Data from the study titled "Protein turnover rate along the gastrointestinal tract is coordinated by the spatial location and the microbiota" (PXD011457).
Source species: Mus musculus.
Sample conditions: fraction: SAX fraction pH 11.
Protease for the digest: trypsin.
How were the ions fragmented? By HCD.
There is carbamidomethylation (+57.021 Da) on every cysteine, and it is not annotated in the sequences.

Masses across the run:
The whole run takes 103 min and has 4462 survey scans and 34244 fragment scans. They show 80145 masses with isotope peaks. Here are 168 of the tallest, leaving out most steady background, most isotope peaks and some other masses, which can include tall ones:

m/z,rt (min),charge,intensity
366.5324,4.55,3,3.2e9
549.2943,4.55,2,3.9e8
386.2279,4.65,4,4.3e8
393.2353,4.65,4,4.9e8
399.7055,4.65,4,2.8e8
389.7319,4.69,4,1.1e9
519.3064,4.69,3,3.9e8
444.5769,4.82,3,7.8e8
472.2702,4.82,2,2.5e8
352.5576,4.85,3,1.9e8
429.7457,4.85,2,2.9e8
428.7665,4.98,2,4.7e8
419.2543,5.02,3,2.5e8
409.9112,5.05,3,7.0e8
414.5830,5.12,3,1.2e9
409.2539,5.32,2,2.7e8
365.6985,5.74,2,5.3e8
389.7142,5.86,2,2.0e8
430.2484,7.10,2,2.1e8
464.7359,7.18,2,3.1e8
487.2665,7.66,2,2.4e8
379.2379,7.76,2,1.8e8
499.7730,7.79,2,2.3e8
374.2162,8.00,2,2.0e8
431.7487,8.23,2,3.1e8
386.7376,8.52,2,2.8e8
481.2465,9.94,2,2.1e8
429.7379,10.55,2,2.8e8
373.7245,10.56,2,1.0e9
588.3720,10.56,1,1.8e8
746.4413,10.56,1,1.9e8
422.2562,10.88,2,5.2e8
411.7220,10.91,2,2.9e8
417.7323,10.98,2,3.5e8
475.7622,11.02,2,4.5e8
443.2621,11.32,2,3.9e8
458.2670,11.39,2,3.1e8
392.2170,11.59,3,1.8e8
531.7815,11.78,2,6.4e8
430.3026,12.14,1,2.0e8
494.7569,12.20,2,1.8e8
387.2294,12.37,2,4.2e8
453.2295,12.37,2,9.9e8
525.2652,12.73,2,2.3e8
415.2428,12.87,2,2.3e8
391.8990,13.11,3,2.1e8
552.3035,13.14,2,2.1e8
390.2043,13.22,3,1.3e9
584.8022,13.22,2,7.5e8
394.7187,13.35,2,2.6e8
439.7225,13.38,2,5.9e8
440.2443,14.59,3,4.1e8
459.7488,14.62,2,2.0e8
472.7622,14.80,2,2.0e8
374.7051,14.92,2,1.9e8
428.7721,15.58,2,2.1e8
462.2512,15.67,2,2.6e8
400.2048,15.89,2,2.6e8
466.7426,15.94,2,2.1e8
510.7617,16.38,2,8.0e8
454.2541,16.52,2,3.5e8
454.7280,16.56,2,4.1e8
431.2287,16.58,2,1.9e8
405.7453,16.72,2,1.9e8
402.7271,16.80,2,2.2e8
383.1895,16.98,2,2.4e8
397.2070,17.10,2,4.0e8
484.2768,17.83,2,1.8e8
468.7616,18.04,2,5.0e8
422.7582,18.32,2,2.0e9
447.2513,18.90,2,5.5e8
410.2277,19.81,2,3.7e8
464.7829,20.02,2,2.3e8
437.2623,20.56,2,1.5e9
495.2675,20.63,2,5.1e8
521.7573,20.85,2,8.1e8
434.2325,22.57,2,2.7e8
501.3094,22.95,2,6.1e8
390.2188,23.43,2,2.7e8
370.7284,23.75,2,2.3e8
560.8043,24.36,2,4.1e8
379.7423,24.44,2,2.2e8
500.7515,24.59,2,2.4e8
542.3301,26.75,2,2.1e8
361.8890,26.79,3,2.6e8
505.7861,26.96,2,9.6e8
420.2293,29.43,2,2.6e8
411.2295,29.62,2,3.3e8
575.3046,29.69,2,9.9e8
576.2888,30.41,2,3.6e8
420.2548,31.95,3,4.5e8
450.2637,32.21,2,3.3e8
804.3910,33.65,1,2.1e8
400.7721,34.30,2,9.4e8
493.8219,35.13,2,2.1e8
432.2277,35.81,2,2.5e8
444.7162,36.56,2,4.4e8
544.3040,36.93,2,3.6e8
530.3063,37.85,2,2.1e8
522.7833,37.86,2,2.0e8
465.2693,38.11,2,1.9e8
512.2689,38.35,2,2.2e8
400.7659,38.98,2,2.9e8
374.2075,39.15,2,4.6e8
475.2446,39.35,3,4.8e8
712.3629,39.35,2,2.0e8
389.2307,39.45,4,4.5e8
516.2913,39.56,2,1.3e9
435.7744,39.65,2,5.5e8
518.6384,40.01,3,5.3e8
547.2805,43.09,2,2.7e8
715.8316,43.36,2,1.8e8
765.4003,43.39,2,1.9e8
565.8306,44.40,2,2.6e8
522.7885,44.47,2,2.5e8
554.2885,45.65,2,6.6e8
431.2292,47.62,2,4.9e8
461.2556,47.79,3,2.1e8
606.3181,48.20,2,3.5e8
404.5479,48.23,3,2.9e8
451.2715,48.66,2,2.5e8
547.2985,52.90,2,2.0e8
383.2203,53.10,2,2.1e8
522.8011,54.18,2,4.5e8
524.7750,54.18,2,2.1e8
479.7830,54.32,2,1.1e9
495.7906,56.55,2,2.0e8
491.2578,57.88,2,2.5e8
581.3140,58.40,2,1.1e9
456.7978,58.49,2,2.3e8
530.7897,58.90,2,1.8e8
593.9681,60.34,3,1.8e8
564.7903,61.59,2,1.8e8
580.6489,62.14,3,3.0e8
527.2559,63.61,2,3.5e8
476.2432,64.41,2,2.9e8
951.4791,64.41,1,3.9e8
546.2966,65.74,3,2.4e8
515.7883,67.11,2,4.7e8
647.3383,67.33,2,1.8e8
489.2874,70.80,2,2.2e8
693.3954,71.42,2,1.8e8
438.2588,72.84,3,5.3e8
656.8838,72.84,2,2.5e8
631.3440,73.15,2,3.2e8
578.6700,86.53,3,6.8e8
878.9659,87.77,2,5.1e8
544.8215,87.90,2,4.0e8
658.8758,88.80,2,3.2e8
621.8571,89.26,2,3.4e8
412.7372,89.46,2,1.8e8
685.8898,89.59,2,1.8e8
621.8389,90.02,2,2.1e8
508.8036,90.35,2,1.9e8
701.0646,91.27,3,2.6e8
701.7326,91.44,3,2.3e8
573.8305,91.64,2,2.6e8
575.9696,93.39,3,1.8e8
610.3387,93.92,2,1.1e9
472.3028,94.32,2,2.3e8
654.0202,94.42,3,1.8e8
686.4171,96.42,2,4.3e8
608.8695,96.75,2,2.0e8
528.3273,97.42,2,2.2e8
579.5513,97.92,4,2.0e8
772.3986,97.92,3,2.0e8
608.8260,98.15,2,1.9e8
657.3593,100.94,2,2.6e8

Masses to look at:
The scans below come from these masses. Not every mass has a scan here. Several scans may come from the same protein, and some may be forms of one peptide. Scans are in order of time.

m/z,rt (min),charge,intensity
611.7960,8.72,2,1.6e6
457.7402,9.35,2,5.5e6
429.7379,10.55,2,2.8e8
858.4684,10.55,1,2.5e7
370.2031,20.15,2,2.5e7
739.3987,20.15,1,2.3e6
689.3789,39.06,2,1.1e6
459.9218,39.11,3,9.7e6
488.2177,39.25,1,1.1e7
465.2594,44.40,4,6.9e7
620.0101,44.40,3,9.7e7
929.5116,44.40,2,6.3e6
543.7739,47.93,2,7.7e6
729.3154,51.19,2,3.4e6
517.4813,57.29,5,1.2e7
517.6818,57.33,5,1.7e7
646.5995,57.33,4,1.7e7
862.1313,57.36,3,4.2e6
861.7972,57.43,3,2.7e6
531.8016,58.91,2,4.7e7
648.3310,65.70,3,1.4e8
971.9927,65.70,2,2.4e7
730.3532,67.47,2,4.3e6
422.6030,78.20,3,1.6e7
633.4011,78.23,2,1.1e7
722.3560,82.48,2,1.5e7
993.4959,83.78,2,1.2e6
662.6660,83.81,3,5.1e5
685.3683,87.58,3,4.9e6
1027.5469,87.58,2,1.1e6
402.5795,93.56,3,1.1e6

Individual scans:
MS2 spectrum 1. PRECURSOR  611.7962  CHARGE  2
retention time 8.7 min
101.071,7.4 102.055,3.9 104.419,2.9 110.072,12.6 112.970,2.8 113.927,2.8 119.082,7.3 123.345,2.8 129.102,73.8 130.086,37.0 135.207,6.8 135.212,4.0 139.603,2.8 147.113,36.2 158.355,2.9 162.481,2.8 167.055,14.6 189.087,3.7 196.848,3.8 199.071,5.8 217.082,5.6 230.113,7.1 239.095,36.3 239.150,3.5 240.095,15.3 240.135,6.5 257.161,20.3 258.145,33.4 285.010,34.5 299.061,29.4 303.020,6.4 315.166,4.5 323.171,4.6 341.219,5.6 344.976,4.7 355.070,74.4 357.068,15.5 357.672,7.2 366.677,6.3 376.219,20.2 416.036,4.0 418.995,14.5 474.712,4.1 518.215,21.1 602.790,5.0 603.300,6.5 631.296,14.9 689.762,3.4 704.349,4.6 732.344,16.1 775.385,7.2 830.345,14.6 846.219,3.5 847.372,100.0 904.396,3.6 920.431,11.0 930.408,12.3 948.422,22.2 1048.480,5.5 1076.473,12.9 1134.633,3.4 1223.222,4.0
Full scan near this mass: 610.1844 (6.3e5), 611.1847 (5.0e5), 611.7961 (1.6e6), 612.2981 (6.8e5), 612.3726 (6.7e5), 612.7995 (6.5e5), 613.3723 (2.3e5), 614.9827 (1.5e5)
Annotation: Q immonium 101.071, y1-H2O+ 129.102, y1-NH3+ 130.086, y1+ 147.113, internal TD-CO 189.087, internal TD-H2O 199.071, internal TD 217.082, internal TQ 230.113, y2-H2O+ 257.161, y2-NH3+ 258.145, b6-H2O++ 357.672, b6++ 366.677, y3+ 376.219, b8++ 474.712, b4+ 518.215, precursor-H2O++ 602.790, a5+ 603.300, b5+ 631.296, a6+ 704.349, b6+ 732.344, b7-NH3+ 830.345, b7+ 847.372, a8+ 920.431, b8-H2O+ 930.408, b8+ 948.422, y9-H2O+ 1048.480, b9+ 1076.473
Sequences that fit:
- RSCNLTDTQK: 0.99
Protein: Lysine-specific demethylase 3B (Kdm3b, Q6ZPY7)

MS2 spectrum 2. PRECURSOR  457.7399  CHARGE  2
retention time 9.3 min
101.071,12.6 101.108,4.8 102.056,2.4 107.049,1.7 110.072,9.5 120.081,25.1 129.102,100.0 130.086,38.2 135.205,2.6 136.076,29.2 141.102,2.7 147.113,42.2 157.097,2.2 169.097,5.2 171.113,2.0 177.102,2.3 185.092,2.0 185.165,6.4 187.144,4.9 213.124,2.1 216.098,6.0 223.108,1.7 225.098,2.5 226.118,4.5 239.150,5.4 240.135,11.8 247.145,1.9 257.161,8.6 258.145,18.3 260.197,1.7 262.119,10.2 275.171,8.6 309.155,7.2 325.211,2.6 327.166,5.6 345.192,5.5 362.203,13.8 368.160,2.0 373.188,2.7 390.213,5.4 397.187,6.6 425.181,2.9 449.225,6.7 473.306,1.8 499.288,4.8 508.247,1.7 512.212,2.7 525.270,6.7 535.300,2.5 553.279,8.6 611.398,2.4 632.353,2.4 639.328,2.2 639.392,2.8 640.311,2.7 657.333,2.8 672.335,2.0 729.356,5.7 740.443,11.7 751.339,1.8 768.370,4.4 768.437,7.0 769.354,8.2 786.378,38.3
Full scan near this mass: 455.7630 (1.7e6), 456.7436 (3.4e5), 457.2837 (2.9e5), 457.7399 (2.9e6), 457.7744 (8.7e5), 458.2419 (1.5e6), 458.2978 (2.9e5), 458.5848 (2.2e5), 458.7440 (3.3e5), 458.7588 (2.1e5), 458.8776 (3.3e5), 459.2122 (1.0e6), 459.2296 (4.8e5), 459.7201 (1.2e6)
Annotation: Q immonium 101.071, a1+ 101.108, F immonium 120.081, y1-H2O+ 129.102, y1-NH3+ 130.086, Y immonium 136.076, y1+ 147.113, b2-NH3+ 169.097, internal SQ 216.098, b3-NH3+ 226.118, y2-H2O+ 257.161, y2-NH3+ 258.145, internal GGF 262.119, y2+ 275.171, y3+ 362.203, internal GFY 368.160, b4-NH3+ 373.188, b4+ 390.213, internal GGFY 425.181, precursor-NH3++ 449.225, y4-NH3+ 508.247, y4+ 525.270, b5+ 553.279, b6+ 640.311, y5+ 672.335, y6+ 729.356, b7-NH3+ 751.339, b7+ 768.370, y7-NH3+ 769.354, y7+ 786.378
Sequences that fit:
- KGGFYSQK: 0.99
Protein: Cyclic GMP-AMP phosphodiesterase SMPDL3A (Smpdl3a, P70158)

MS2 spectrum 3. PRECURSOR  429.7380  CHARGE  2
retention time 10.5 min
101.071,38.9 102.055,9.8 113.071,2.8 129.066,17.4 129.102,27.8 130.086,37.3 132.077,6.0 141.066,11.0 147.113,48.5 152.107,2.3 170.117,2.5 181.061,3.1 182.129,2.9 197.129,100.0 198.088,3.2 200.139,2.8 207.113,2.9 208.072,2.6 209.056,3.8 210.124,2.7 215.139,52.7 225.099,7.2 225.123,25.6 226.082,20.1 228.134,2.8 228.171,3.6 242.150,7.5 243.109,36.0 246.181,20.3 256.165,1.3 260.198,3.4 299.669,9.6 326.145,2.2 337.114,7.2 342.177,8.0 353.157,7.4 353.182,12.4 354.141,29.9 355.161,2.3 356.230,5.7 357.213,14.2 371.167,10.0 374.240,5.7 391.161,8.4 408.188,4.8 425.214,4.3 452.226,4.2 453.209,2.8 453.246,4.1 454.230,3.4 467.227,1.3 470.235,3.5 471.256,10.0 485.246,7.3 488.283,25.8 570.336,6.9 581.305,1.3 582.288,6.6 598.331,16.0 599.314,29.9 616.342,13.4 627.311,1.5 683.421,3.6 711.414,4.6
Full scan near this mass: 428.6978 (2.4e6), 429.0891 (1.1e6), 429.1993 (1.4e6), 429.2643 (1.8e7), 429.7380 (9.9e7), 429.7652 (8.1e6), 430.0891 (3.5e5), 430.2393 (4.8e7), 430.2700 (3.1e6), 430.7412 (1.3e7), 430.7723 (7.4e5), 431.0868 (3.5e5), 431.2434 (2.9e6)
Annotation: Q immonium 101.071, a1+ 102.055, y1-H2O+ 129.102, y1-NH3+ 130.086, y1+ 147.113, a2+ 215.139, b2-H2O+ 225.123, y2-H2O+ 228.171, y2+ 246.181, internal NQV 342.177, b3-H2O+ 353.182, y3-H2O+ 356.230, y3-NH3+ 357.213, internal QNQ 371.167, y3+ 374.240, b4-H2O+ 467.227, internal QNQV 470.235, y4-NH3+ 471.256, y4+ 488.283, y5-NH3+ 599.314, y5+ 616.342
Sequences that fit:
- ELQNQVK: 0.99
Protein: Keratin, type I cytoskeletal 20 (Krt20, Q9D312) (or a close relative)

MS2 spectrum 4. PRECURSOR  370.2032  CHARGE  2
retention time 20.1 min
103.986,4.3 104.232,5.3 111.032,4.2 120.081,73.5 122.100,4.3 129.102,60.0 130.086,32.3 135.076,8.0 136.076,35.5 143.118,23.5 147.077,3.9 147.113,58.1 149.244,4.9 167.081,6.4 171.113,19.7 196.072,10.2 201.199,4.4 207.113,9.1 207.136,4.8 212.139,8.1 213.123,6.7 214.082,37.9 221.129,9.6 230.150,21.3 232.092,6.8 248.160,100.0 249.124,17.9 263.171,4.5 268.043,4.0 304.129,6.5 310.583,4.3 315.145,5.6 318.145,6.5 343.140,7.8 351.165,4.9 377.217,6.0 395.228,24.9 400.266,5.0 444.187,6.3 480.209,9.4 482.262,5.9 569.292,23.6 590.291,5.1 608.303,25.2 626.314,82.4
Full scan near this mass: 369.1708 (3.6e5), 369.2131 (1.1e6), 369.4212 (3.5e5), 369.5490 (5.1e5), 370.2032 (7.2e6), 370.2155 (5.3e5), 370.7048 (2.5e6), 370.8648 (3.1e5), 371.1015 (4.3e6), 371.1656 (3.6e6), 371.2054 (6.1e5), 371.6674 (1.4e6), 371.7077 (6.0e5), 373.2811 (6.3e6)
Annotation: F immonium 120.081, y1-H2O+ 129.102, y1-NH3+ 130.086, a2+ 143.118, y1+ 147.113, b2+ 171.113, internal GSS-H2O 214.082, internal FT-CO 221.129, a3+ 230.150, internal GSS 232.092, y2+ 248.160, internal FT 249.124, y3-H2O+ 377.217, y3+ 395.228, y4+ 482.262, y5+ 569.292, y6-H2O+ 608.303, y6+ 626.314
Sequences that fit:
- LGSSFTK: 0.99
Protein: UTP--glucose-1-phosphate uridylyltransferase (Ugp2, Q91ZJ5)

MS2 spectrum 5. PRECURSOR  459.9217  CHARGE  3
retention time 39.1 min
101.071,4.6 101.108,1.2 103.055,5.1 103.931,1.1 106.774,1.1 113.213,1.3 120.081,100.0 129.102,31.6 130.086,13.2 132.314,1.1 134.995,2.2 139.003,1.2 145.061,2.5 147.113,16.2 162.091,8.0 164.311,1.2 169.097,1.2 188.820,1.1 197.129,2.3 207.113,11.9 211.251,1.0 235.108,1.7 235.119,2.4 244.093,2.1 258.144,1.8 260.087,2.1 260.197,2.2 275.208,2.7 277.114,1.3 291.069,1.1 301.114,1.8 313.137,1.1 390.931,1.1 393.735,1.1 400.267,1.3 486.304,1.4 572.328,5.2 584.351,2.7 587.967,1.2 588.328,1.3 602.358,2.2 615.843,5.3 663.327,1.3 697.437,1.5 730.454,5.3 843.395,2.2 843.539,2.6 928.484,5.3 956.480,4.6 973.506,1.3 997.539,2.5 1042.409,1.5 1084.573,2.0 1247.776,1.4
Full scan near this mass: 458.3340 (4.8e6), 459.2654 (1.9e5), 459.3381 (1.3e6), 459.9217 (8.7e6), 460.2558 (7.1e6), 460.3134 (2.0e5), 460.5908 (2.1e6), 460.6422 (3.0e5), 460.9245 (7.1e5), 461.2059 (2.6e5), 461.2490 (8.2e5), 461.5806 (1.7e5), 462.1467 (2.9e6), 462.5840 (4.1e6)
Annotation: Q immonium 101.071, K immonium 101.108, F immonium 120.081, y1-H2O+ 129.102, y1-NH3+ 130.086, internal SG 145.061, y1+ 147.113, a2+ 207.113, b2+ 235.108, internal DQ 244.093, internal SGD 260.087, y2+ 275.208, internal GDQ 301.114, y8++ 486.304, y10++ 572.328, y11++ 615.843, y6+ 730.454, y7+ 843.539
Sequences that fit:
- FSGDQLGREIKK: 0.99
Protein: Apoptosis facilitator Bcl-2-like protein 14 (Bcl2l14, Q9CPT0)

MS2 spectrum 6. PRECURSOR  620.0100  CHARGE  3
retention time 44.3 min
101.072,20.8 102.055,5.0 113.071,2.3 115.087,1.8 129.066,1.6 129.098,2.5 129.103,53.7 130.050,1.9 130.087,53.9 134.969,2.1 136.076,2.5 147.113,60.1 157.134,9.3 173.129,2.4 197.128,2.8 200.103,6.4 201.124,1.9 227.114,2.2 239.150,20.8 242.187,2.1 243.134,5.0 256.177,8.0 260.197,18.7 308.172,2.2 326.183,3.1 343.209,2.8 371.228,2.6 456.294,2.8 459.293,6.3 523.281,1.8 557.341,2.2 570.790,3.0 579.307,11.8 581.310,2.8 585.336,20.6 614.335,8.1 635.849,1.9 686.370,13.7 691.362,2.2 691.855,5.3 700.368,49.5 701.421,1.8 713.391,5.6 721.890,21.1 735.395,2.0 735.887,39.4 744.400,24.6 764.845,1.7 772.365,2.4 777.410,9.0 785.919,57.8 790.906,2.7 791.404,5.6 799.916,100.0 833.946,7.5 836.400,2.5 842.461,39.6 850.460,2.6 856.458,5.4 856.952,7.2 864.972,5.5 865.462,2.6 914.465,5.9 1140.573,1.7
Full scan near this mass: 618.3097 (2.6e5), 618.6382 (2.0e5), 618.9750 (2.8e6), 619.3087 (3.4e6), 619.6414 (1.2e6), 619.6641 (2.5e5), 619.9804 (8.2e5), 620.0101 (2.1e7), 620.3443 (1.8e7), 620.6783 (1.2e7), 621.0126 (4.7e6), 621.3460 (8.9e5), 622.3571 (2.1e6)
Annotation: Q immonium 101.072, E immonium 102.055, y1-H2O+ 129.103, y1-NH3+ 130.087, y1+ 147.113, internal SL-CO 173.129, internal AQ 200.103, internal SL 201.124, b2-NH3+ 239.150, y2-H2O+ 242.187, internal LE 243.134, b2+ 256.177, y2+ 260.197, b3-NH3+ 326.183, b3+ 343.209, y3-NH3+ 371.228, b4+ 456.294, y4+ 459.293, a5+ 557.341, b10-NH3++ 570.790, b10++ 579.307, b5+ 585.336, precursor-NH3+++ 614.335, b11++ 635.849, b12-H2O++ 691.362, b12-NH3++ 691.855, b12++ 700.368, y6+ 701.421, b6+ 713.391, b13++ 735.887, b14-H2O++ 790.906, b14-NH3++ 791.404, b14++ 799.916, b15++ 856.458, b15++ iso1 856.952, b8+ 914.465, b10-NH3+ 1140.573
Sequences that fit:
- VRSLEQSNSRLEAQIK: 0.99
Protein: Keratin, type I cytoskeletal 20 (Krt20, Q9D312) (or a close relative)

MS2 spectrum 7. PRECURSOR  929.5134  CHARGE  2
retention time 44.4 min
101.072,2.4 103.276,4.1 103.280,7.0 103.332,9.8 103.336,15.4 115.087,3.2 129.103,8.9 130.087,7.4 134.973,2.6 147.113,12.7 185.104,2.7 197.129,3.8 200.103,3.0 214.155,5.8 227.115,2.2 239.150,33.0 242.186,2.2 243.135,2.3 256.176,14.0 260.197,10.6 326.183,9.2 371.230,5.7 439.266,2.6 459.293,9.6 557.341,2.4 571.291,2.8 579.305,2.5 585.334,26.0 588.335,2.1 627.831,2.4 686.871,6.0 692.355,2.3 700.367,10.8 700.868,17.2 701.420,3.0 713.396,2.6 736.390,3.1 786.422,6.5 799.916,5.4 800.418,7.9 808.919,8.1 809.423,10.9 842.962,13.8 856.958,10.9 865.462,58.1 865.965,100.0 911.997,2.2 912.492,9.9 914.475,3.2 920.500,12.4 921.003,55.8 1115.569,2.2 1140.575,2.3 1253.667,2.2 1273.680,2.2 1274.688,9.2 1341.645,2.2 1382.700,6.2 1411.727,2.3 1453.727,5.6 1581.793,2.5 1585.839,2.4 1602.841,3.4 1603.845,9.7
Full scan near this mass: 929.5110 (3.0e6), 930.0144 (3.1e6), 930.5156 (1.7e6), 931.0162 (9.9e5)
Same neutral mass as scan 6, at another charge and at about the same time. Shared peaks include that scan's b8+, b10++, b12++, b14++, y1+, y2+, y4+ and y6+.
Annotation: Q immonium 101.072, y1-H2O+ 129.103, y1-NH3+ 130.087, y1+ 147.113, internal AQ 200.103, b2-NH3+ 239.150, y2-H2O+ 242.186, internal LE 243.135, b2+ 256.176, y2+ 260.197, b3-NH3+ 326.183, y3-NH3+ 371.230, b4-NH3+ 439.266, y4+ 459.293, a5+ 557.341, b10++ 579.305, b5+ 585.334, y5+ 588.335, b12++ 700.367, b12++ iso1 700.868, y6+ 701.420, b6+ 713.396, b14++ 799.916, b7+ 800.418, b8+ 914.475, precursor-H2O++ 920.500, precursor-NH3++ 921.003, b10-NH3+ 1140.575, b11-NH3+ 1253.667, y11+ 1273.680, b12-NH3+ 1382.700, b13-NH3+ 1453.727, b14-NH3+ 1581.793, y14+ 1602.841
Sequences that fit:
- VRSLEQSNSRLEAQIK: 0.99
Protein: Keratin, type I cytoskeletal 20 (Krt20, Q9D312) (or a close relative)

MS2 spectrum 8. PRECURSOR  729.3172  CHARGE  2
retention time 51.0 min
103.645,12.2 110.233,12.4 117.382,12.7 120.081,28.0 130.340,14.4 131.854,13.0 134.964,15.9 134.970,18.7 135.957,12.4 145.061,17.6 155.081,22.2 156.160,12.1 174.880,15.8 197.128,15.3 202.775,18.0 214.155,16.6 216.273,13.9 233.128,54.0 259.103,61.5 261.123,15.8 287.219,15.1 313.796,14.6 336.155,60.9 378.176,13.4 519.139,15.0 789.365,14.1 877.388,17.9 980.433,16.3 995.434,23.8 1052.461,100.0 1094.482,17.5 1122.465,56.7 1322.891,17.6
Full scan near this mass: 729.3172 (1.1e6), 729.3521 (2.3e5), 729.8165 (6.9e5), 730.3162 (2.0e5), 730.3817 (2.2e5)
Annotation: F immonium 120.081, b2+ 145.061, internal GP 155.081, internal PY-CO 233.128, b3+ 259.103, internal PY 261.123, y3+ 336.155, b9+ 877.388, y10+ 995.434, y11+ 1052.461, a12+ 1094.482, b12+ 1122.465
Sequences that fit:
- SGNFGGSRNMGGPYG: 0.90
Protein: Heterogeneous nuclear ribonucleoproteins A2/B1 (Hnrnpa2b1, O88569)

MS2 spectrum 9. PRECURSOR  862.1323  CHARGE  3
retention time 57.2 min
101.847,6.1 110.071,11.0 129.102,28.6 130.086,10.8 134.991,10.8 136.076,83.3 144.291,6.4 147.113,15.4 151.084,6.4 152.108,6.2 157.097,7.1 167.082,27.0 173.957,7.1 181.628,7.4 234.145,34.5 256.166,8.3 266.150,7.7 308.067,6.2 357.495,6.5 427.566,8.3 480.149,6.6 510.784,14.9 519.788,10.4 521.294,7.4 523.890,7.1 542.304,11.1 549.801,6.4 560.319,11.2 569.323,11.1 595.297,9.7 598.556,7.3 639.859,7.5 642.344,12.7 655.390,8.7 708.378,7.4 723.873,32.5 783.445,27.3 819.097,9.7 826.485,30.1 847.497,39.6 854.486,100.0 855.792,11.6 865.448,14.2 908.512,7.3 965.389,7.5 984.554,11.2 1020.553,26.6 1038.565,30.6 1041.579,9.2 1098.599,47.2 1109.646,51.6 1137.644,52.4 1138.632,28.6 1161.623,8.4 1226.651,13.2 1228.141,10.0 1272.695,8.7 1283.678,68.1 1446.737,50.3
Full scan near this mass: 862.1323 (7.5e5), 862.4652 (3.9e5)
Annotation: H immonium 110.071, y1-H2O+ 129.102, y1-NH3+ 130.086, Y immonium 136.076, y1+ 147.113, y2+ 234.145, b11-H2O++ 510.784, b11++ 519.788, y10++ 521.294, b5+ 542.304, y11++ 549.801, b12-H2O++ 560.319, b12++ 569.323, y14++ 642.344, b6+ 655.390, y15++ 723.873, b8+ 783.445, a9+ 826.485, y8+ 847.497, b9+ 854.486, precursor-H2O+++ 855.792, y18++ 865.448, y9+ 984.554, b11-H2O+ 1020.553, b11+ 1038.565, y10+ 1041.579, y11+ 1098.599, a12+ 1109.646, b12+ 1137.644, y13+ 1226.651, y14+ 1283.678, y15+ 1446.737
Sequences that fit:
- GTVQRLGAAPSVYGGAGGHGTRISVSK at M+1: 0.99
Protein: Keratin, type I cytoskeletal 20 (Krt20, Q9D312) (or a close relative)

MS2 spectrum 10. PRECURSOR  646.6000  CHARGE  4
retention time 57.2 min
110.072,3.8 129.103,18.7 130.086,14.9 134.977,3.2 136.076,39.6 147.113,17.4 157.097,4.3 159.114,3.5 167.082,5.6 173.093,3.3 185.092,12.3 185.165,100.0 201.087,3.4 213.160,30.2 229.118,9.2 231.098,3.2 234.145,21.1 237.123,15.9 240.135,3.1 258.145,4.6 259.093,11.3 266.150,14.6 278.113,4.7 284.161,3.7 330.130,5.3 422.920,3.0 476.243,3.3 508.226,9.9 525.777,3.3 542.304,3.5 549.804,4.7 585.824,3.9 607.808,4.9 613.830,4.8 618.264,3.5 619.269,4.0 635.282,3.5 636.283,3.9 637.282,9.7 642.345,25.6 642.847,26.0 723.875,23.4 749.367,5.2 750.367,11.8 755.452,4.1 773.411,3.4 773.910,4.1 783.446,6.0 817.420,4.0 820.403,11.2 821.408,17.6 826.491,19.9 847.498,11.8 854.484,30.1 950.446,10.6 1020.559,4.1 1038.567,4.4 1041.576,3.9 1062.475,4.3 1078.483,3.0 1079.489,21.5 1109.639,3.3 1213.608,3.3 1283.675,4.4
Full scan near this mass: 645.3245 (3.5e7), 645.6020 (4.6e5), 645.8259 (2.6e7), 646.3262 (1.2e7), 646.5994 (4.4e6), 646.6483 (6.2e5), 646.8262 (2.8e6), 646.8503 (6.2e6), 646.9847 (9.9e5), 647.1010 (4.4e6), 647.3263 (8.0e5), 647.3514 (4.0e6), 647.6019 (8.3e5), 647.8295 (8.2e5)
Annotation: H immonium 110.072, y1-H2O+ 129.103, y1-NH3+ 130.086, Y immonium 136.076, y1+ 147.113, y2+ 234.145, b3-H2O+ 240.135, b3+ 258.145, internal PSV-H2O 266.150, internal YGG 278.113, internal PSV 284.161, b5+ 542.304, y11++ 549.804, y13++ 613.830, y14++ 642.345, y14++ iso1 642.847, y15++ 723.875, a8+ 755.452, y16++ 773.411, y16++ iso1 773.910, b8+ 783.446, a9+ 826.491, y8+ 847.498, b9+ 854.484, b11-H2O+ 1020.559, b11+ 1038.567, y10+ 1041.576, y14+ 1283.675
Sequences that fit:
- GTVQRLGAAPSVYGGAGGHGTRISVSK: 0.98
Protein: Keratin, type I cytoskeletal 20 (Krt20, Q9D312) (or a close relative)

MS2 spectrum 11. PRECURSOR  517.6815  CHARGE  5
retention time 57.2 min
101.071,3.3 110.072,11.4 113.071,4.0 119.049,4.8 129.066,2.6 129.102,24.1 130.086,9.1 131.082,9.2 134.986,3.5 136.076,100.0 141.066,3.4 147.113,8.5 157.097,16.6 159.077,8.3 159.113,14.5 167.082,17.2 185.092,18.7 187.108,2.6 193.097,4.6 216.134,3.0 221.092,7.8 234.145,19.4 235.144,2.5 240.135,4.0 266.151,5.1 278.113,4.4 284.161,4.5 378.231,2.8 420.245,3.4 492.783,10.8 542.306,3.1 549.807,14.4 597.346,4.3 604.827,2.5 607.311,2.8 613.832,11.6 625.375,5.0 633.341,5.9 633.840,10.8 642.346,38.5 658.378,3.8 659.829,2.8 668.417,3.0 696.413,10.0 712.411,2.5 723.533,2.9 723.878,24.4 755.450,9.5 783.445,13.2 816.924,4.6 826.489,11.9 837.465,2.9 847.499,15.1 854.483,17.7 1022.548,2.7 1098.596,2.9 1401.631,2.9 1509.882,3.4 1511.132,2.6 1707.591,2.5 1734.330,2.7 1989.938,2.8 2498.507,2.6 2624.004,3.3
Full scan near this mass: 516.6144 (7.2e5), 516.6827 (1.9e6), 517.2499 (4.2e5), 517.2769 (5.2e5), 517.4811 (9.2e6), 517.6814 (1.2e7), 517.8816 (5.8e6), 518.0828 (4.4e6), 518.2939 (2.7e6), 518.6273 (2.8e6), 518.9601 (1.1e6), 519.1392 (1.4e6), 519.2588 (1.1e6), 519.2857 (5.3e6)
Annotation: Q immonium 101.071, H immonium 110.072, internal GA 129.066, y1-H2O+ 129.102, y1-NH3+ 130.086, a2+ 131.082, Y immonium 136.076, b2-H2O+ 141.066, y1+ 147.113, internal PS-CO 157.097, b2+ 159.077, internal SV-CO 159.113, internal PS-H2O 167.082, internal PS 185.092, internal SV 187.108, internal YG-CO 193.097, y2-H2O+ 216.134, internal YG 221.092, y2+ 234.145, b3-H2O+ 240.135, internal PSV-H2O 266.151, internal YGG 278.113, internal PSV 284.161, y4+ 420.245, y9++ 492.783, b5+ 542.306, y11++ 549.807, y13-H2O++ 604.827, y13++ 613.832, y14-H2O++ 633.341, y14-H2O++ iso1 633.840, y14++ 642.346, b7+ 712.411, y15++ 723.878, a8+ 755.450, b8+ 783.445, y17++ 816.924, a9+ 826.489, b9-NH3+ 837.465, y8+ 847.499, b9+ 854.483, y11+ 1098.596
Sequences that fit:
- GTVQRLGAAPSVYGGAGGHGTRISVSK at M+1: 0.99
Protein: Keratin, type I cytoskeletal 20 (Krt20, Q9D312) (or a close relative)

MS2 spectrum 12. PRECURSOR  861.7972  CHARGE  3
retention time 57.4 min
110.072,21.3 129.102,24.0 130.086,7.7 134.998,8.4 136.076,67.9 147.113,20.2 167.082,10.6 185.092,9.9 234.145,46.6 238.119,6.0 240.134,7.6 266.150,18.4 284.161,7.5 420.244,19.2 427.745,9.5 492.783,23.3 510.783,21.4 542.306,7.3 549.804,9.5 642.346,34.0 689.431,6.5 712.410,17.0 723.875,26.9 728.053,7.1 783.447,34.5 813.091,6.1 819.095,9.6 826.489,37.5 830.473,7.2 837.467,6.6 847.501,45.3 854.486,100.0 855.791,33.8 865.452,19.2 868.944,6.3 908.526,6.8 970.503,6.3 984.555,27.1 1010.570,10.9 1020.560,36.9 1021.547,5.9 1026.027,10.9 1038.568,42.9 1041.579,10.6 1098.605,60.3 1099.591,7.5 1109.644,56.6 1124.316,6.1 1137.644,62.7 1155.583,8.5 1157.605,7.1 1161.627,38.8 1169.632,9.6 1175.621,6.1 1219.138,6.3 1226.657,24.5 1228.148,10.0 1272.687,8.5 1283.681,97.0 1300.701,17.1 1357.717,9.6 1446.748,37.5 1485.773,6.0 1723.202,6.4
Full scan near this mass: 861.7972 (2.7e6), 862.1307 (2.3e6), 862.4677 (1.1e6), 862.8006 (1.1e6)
The same neutral mass as scan 10, in a different charge state and at about the same time. Shared peaks include that scan's y1+, y2+, y8+, y10+, y11++, y14+, y14++ and y15++.
Annotation: H immonium 110.072, y1-H2O+ 129.102, y1-NH3+ 130.086, Y immonium 136.076, y1+ 147.113, internal PS-H2O 167.082, internal PS 185.092, y2+ 234.145, b3-H2O+ 240.134, internal PSV-H2O 266.150, internal PSV 284.161, y4+ 420.244, b9++ 427.745, y9++ 492.783, b11-H2O++ 510.783, b5+ 542.306, y11++ 549.804, y14++ 642.346, y6+ 689.431, b7+ 712.410, y15++ 723.875, b8+ 783.447, a9+ 826.489, y8-NH3+ 830.473, b9-NH3+ 837.467, y8+ 847.501, b9+ 854.486, precursor-H2O+++ 855.791, y18++ 865.452, b19++ 868.944, y9+ 984.555, a11+ 1010.570, b11-H2O+ 1020.560, y22++ 1021.547, b22++ 1026.027, b11+ 1038.568, y10+ 1041.579, y11+ 1098.605, y23++ 1099.591, a12+ 1109.644, b12+ 1137.644, y12+ 1169.632, b25++ 1175.621, b26++ 1219.138, y13+ 1226.657, y14+ 1283.681, b13+ 1300.701, b14+ 1357.717, y15+ 1446.748, b16+ 1485.773
Sequences that fit:
- GTVQRLGAAPSVYGGAGGHGTRISVSK: 0.99
Protein: Keratin, type I cytoskeletal 20 (Krt20, Q9D312) (or a close relative)

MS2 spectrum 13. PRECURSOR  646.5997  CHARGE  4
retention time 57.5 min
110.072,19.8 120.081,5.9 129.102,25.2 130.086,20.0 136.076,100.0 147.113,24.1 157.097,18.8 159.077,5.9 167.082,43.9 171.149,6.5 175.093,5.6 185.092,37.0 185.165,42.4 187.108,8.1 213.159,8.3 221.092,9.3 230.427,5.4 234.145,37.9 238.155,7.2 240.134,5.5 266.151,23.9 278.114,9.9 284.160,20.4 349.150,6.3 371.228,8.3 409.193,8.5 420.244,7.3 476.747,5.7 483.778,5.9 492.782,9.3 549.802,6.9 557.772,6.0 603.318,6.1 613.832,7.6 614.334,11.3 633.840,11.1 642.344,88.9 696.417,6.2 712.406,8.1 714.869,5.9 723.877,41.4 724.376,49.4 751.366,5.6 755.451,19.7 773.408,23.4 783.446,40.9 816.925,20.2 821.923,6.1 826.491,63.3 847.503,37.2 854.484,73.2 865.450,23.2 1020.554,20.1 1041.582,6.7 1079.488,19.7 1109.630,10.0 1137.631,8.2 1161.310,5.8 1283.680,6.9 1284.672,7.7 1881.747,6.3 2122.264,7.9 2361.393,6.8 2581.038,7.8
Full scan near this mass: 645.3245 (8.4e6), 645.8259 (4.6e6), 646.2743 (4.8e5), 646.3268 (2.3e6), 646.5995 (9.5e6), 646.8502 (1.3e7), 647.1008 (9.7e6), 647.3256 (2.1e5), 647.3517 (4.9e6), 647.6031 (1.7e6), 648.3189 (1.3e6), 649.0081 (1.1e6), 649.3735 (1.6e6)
The same neutral mass as scan 12, in a different charge state and at about the same time. The peaks in common include scan 12's y8+, y9++, y10+, y11++, y14+, y14++, y15++ and y18++.
Annotation: H immonium 110.072, y1-H2O+ 129.102, y1-NH3+ 130.086, Y immonium 136.076, y1+ 147.113, internal PS-CO 157.097, b2+ 159.077, internal PS-H2O 167.082, internal PS 185.092, internal SV 187.108, internal YG 221.092, y2+ 234.145, b3-H2O+ 240.134, internal PSV-H2O 266.151, internal YGG 278.114, internal PSV 284.160, internal YGGA 349.150, y4+ 420.244, y9-H2O++ 483.778, y9++ 492.782, y11++ 549.802, y13++ 613.832, y13++ iso1 614.334, y14++ 642.344, b7+ 712.406, y15-H2O++ 714.869, y15++ 723.877, y15++ iso1 724.376, a8+ 755.451, y16++ 773.408, b8+ 783.446, y17++ 816.925, a9+ 826.491, y8+ 847.503, b9+ 854.484, y18++ 865.450, b11-H2O+ 1020.554, y10+ 1041.582, b12+ 1137.631, y14+ 1283.680
Sequences that fit:
- GTVQRLGAAPSVYGGAGGHGTRISVSK: 0.99
Protein: Keratin, type I cytoskeletal 20 (Krt20, Q9D312) (or a close relative)

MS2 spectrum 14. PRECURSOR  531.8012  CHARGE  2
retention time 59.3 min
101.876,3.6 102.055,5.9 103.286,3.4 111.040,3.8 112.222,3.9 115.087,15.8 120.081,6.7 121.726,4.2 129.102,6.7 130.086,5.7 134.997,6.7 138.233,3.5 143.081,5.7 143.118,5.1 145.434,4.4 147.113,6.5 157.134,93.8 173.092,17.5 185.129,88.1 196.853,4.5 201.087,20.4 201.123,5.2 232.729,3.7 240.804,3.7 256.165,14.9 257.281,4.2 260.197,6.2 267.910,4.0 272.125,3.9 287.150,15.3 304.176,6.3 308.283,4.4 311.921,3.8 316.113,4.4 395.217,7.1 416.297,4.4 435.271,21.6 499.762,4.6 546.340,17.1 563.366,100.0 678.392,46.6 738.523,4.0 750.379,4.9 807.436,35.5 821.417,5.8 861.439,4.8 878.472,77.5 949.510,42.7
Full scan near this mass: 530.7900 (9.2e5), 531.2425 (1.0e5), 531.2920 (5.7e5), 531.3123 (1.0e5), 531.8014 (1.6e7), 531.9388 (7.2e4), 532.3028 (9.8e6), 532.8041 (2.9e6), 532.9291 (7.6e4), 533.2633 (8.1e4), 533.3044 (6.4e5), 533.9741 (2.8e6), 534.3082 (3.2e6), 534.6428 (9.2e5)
Annotation: E immonium 102.055, internal AA-CO 115.087, F immonium 120.081, y1-H2O+ 129.102, y1-NH3+ 130.086, internal AA 143.081, y1+ 147.113, a2+ 157.134, internal AE-CO 173.092, b2+ 185.129, internal AE 201.087, b3+ 256.165, y2+ 260.197, internal AAE 272.125, internal FR 304.176, internal AED 316.113, y6-H2O++ 395.217, y3+ 416.297, y4-NH3+ 546.340, y4+ 563.366, y5+ 678.392, y6+ 807.436, y7-NH3+ 861.439, y7+ 878.472, y8+ 949.510
Sequences that fit:
- LAAEDFRLK: 0.99
Protein: Keratin, type I cytoskeletal 20 (Krt20, Q9D312) (or a close relative)

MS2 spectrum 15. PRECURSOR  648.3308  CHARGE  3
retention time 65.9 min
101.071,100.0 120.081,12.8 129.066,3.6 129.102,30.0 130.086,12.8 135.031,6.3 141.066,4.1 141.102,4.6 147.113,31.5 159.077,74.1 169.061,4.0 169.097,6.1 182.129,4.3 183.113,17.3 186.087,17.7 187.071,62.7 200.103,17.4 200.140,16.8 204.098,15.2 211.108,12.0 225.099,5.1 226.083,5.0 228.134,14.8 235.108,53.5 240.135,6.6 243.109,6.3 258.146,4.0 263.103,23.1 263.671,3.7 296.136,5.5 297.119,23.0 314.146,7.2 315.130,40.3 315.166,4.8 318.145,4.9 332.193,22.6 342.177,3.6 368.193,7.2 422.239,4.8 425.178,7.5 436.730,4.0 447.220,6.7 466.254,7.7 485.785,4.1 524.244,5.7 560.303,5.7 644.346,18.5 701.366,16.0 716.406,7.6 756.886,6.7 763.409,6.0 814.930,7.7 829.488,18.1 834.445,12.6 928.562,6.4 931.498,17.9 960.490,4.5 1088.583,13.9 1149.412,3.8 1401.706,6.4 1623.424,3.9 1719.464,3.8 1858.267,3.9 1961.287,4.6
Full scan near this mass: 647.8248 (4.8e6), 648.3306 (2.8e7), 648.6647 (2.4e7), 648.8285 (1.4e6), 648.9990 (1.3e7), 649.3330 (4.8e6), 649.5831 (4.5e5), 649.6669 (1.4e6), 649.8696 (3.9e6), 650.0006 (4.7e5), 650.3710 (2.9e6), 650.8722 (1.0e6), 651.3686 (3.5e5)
Annotation: Q immonium 101.071, y1-H2O+ 129.102, y1-NH3+ 130.086, y1+ 147.113, a2+ 159.077, b2-H2O+ 169.061, internal NA 186.087, b2+ 187.071, internal AQ 200.103, y2-H2O+ 200.140, internal QV 228.134, internal QN 243.109, b3-H2O+ 297.119, internal QNA 314.146, b3+ 315.130, y3-NH3+ 315.166, y3+ 332.193, internal VQN 342.177, y4+ 447.220, b5-H2O+ 524.244, y5+ 560.303, y11++ 644.346, y12++ 701.366, y6+ 716.406, y13-NH3++ 756.886, y14++ 814.930, y7+ 829.488, y8+ 928.562, y9+ 1088.583
Sequences that fit:
- DAQVQNAQCVLRIDNAK: 0.99
Protein: Keratin, type I cytoskeletal 20 (Krt20, Q9D312) (or a close relative)
Apparently also in the isolation window: DFTPAAQAAFQK/2 at m/z 647.83, with b2+ 263.103, y3+ 422.239, y7+ 763.409, y8+ 834.445, y9+ 931.498

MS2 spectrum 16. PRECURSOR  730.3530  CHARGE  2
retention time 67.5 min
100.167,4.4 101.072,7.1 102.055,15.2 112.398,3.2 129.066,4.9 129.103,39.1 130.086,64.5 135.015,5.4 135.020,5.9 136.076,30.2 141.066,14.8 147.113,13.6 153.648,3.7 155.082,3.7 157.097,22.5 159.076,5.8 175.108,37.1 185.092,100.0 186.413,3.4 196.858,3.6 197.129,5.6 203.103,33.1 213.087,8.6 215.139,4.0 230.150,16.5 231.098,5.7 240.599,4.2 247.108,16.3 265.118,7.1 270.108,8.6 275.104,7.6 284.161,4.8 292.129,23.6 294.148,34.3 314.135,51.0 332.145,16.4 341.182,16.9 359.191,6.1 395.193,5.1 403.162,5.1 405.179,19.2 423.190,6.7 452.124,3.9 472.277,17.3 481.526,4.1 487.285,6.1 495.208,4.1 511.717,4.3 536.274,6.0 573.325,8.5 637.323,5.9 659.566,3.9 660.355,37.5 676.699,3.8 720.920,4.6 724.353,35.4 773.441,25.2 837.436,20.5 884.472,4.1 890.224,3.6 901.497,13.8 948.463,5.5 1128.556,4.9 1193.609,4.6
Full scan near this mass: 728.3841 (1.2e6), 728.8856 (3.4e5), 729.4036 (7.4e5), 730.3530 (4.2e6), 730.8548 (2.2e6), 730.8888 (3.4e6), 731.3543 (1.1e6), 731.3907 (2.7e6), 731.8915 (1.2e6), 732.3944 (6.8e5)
Annotation: Q immonium 101.072, E immonium 102.055, y1-H2O+ 129.103, y1-NH3+ 130.086, Y immonium 136.076, y1+ 147.113, a2+ 175.108, b2-H2O+ 185.092, internal TL-H2O 197.129, b2+ 203.103, internal TE-H2O 213.087, internal TL 215.139, y2-CH4SO+ 230.150, internal TE 231.098, internal YQ 292.129, y2+ 294.148, b3-H2O+ 314.135, b3+ 332.145, y3-CH4SO+ 359.191, y3-H2O+ 405.179, y3+ 423.190, y4-CH4SO+ 472.277, b4+ 495.208, y4+ 536.274, y5-CH4SO+ 573.325, y5+ 637.323, y6-CH4SO+ 660.355, y6+ 724.353, y7-CH4SO+ 773.441, y7+ 837.436, y8-CH4SO+ 901.497, y8-NH3+ 948.463, y9+ 1128.556, y10-CH4SO+ 1193.609
Sequences that fit:
- TTEYQLSTLEM(+15.99)K: 0.99
Protein: Keratin, type I cytoskeletal 20 (Krt20, Q9D312) (or a close relative)

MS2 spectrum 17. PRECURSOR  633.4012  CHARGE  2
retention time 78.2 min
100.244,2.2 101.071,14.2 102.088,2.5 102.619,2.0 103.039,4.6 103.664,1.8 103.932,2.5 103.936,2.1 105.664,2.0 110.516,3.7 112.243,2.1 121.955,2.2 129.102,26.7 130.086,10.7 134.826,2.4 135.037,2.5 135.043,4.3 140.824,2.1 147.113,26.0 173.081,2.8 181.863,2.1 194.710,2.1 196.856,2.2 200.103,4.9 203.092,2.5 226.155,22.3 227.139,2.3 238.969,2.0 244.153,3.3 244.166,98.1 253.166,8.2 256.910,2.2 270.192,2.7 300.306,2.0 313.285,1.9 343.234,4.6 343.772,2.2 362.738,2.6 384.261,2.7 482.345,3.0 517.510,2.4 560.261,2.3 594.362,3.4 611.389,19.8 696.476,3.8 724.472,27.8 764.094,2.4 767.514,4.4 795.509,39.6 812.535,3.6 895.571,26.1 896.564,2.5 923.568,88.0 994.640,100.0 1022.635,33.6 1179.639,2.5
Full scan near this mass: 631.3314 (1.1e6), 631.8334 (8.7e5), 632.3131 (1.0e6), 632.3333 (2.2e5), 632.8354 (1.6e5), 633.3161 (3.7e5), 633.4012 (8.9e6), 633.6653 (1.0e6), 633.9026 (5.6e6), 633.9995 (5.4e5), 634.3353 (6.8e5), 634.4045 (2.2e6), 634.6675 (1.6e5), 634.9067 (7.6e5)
Annotation: Q immonium 101.071, y1-H2O+ 129.102, y1-NH3+ 130.086, y1+ 147.113, internal AQ 200.103, y2-H2O+ 226.155, y2-NH3+ 227.139, y2+ 244.166, b2-NH3+ 253.166, b2+ 270.192, y3+ 343.234, b6++ 362.738, b4+ 482.345, b5-NH3+ 594.362, b5+ 611.389, a6+ 696.476, b6+ 724.472, a7+ 767.514, b7+ 795.509, a8+ 895.571, b8+ 923.568, a9+ 994.640, b9+ 1022.635
Sequences that fit:
- LRLVEIAQVPK: 0.99
Protein: UTP--glucose-1-phosphate uridylyltransferase (Ugp2, Q91ZJ5)

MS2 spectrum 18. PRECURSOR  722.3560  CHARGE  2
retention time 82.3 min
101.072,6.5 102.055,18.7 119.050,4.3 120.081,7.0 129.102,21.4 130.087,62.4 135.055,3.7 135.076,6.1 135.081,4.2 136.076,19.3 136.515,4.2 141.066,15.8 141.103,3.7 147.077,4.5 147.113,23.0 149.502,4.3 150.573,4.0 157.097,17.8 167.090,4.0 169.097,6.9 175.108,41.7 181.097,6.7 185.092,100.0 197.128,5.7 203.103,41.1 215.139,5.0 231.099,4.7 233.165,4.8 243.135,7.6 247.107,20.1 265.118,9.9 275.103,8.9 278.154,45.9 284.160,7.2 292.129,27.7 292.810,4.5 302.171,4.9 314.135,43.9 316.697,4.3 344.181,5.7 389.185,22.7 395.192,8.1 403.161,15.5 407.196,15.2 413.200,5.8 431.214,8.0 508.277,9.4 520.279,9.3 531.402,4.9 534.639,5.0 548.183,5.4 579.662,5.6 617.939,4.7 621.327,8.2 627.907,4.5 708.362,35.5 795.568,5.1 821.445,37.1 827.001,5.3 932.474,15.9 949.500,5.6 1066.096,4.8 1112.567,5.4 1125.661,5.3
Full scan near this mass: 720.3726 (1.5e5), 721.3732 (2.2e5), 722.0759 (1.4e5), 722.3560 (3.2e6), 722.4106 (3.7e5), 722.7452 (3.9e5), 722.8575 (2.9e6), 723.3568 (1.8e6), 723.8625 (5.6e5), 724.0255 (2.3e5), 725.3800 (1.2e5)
Relative to scan 16, the neutral mass is about 15.99 Da lighter. Recurring here: that scan's b2+ and y1+. Shifted by that mass: that scan's y2+ to 278.154, y3+ to 407.196, y4+ to 520.279, y5+ to 621.327, y6+ to 708.362.
Annotation: Q immonium 101.072, E immonium 102.055, y1-H2O+ 129.102, y1-NH3+ 130.087, Y immonium 136.076, y1+ 147.113, a2+ 175.108, b2-H2O+ 185.092, internal TL-H2O 197.128, b2+ 203.103, internal TL 215.139, internal TE 231.099, internal LE 243.135, y2+ 278.154, internal LST-H2O 284.160, internal YQ 292.129, internal LST 302.171, b3-H2O+ 314.135, internal TLE 344.181, y3-H2O+ 389.185, y3+ 407.196, internal STLE 431.214, y4+ 520.279, y5+ 621.327, y6+ 708.362, y7+ 821.445, y8-NH3+ 932.474, y8+ 949.500, y9+ 1112.567
Sequences that fit:
- TTEYQLSTLEMK: 0.99
Protein: Keratin, type I cytoskeletal 20 (Krt20, Q9D312) (or a close relative)

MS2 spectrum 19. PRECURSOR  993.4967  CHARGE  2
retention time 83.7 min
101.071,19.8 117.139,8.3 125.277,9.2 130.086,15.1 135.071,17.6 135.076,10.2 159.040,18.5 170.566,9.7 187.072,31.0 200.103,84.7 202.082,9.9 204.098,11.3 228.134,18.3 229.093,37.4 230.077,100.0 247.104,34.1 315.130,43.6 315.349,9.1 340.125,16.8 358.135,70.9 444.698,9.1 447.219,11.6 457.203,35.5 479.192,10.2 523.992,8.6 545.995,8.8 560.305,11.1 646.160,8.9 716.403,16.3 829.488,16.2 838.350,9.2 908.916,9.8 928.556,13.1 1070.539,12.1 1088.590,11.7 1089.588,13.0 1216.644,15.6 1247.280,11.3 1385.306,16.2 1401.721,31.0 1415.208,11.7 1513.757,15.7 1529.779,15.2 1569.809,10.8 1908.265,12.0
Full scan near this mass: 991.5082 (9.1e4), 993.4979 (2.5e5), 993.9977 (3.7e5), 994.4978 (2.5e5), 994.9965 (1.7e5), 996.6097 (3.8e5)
Relative to scan 15, this peptide measures about 43.01 Da heavier. Shared peaks include that scan's y4+, y5+, y6+, y7+, y8+ and y9+. Moved by the same mass: that scan's b2+ to 230.077, b3+ to 358.135.
Annotation: Q immonium 101.071, y1-NH3+ 130.086, b1+ 159.040, internal AQ 200.103, a2+ 202.082, internal QV 228.134, b2+ 230.077, b3-H2O+ 340.125, b3+ 358.135, y4+ 447.219, b4+ 457.203, y5+ 560.305, y6+ 716.403, y7+ 829.488, y8+ 928.556, y9+ 1088.590, y9+ iso1 1089.588, y10+ 1216.644, y12+ 1401.721, y13+ 1529.779
Sequences that fit:
- (+43.01)-DAQVQNAQCVLRIDNAK: 0.90
Protein: Keratin, type I cytoskeletal 20 (Krt20, Q9D312) (or a close relative)

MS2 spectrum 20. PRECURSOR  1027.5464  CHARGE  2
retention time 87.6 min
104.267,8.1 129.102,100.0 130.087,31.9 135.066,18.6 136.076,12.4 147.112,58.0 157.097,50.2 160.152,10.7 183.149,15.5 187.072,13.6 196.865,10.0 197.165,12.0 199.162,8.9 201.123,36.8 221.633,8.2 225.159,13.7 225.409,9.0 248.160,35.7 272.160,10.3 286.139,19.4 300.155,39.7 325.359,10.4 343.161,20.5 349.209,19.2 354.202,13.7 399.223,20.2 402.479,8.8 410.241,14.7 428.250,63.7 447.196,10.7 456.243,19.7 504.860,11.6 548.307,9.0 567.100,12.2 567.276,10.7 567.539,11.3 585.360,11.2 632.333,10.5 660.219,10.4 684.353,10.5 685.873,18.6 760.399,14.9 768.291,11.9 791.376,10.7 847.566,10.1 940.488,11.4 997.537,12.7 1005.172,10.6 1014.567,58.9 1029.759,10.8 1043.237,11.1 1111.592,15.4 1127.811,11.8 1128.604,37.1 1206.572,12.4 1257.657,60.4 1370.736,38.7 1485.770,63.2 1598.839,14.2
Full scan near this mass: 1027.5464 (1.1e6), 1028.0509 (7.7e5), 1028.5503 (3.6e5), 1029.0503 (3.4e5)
Annotation: a2+ 129.102, y1-NH3+ 130.087, y1+ 147.112, b2+ 157.097, internal EG 187.072, y2+ 248.160, b3+ 286.139, internal EGL 300.155, b4+ 343.161, y3+ 349.209, internal VEGL 399.223, a5+ 428.250, b5+ 456.243, y5+ 548.307, b7+ 684.353, y12++ 685.873, y17-H2O++ 940.488, y9-NH3+ 997.537, y9+ 1014.567, y10-NH3+ 1111.592, y10+ 1128.604, y11+ 1257.657, y12+ 1370.736, y13+ 1485.770, y14+ 1598.839
Sequences that fit:
- GVEGLIDIENPNRVAQTTK: 0.99
Protein: 28 kDa heat- and acid-stable phosphoprotein (Pdap1, Q3UHX2)

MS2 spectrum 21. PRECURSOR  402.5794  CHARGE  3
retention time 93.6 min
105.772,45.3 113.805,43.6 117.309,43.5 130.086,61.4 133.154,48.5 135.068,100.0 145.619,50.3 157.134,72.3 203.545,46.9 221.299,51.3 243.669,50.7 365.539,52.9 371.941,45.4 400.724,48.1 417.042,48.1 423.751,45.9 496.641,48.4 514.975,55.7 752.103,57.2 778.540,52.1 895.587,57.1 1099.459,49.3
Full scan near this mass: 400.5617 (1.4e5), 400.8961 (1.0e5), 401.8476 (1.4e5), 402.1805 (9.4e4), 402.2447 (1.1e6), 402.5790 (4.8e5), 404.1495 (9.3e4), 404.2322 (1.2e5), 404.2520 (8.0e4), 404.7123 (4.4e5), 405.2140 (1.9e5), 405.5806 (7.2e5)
Annotation: none
Sequences that fit: not identified

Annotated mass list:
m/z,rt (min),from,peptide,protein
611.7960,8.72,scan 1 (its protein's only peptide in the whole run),RSCNLTDTQK,Kdm3b (rests on one peptide)
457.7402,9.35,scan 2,KGGFYSQK,Smpdl3a
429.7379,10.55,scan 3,ELQNQVK,Krt20 (or a close relative)
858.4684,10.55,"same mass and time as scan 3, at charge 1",ELQNQVK,Krt20 (or a close relative)
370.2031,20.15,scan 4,LGSSFTK,Ugp2
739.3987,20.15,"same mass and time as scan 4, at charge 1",LGSSFTK,Ugp2
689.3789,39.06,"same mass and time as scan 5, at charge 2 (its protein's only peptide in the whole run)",FSGDQLGREIKK,Bcl2l14 (rests on one peptide)
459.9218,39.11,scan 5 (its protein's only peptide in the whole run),FSGDQLGREIKK,Bcl2l14 (rests on one peptide)
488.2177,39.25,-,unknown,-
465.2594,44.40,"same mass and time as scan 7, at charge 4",VRSLEQSNSRLEAQIK,Krt20 (or a close relative)
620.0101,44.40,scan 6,VRSLEQSNSRLEAQIK,Krt20 (or a close relative)
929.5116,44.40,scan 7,VRSLEQSNSRLEAQIK,Krt20 (or a close relative)
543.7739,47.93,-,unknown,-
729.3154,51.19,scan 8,SGNFGGSRNMGGPYG,Hnrnpa2b1
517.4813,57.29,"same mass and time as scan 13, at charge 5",GTVQRLGAAPSVYGGAGGHGTRISVSK,Krt20 (or a close relative)
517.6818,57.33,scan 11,GTVQRLGAAPSVYGGAGGHGTRISVSK at M+1,Krt20 (or a close relative)
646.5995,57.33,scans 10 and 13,GTVQRLGAAPSVYGGAGGHGTRISVSK,Krt20 (or a close relative)
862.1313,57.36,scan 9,GTVQRLGAAPSVYGGAGGHGTRISVSK at M+1,Krt20 (or a close relative)
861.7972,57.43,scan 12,GTVQRLGAAPSVYGGAGGHGTRISVSK,Krt20 (or a close relative)
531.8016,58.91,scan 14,LAAEDFRLK,Krt20 (or a close relative)
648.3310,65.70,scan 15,DAQVQNAQCVLRIDNAK,Krt20 (or a close relative)
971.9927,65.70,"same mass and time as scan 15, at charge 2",DAQVQNAQCVLRIDNAK,Krt20 (or a close relative)
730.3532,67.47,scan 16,TTEYQLSTLEM(+15.99)K,Krt20 (or a close relative)
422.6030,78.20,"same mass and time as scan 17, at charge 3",LRLVEIAQVPK,Ugp2
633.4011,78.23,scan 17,LRLVEIAQVPK,Ugp2
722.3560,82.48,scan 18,TTEYQLSTLEMK,Krt20 (or a close relative)
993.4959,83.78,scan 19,(+43.01)-DAQVQNAQCVLRIDNAK,Krt20 (or a close relative)
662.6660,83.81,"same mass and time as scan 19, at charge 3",(+43.01)-DAQVQNAQCVLRIDNAK,Krt20 (or a close relative)
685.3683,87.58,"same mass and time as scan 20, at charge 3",GVEGLIDIENPNRVAQTTK,Pdap1
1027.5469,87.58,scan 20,GVEGLIDIENPNRVAQTTK,Pdap1
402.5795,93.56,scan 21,unknown,-

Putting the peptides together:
- Scans 3, 6, 7, 9, 10, 11, 12, 13, 14, 15, 16, 18 and 19: 6 peptides of Keratin, type I cytoskeletal 20 (Krt20, Q9D312). These scans cover residues 31-57, 95-110, 133-165 and 388-399 of its 431 residues.
- Scans 4 and 17: 2 peptides of UTP--glucose-1-phosphate uridylyltransferase (Ugp2, Q91ZJ5). These scans cover residues 302-312 and 432-438 of its 508 residues.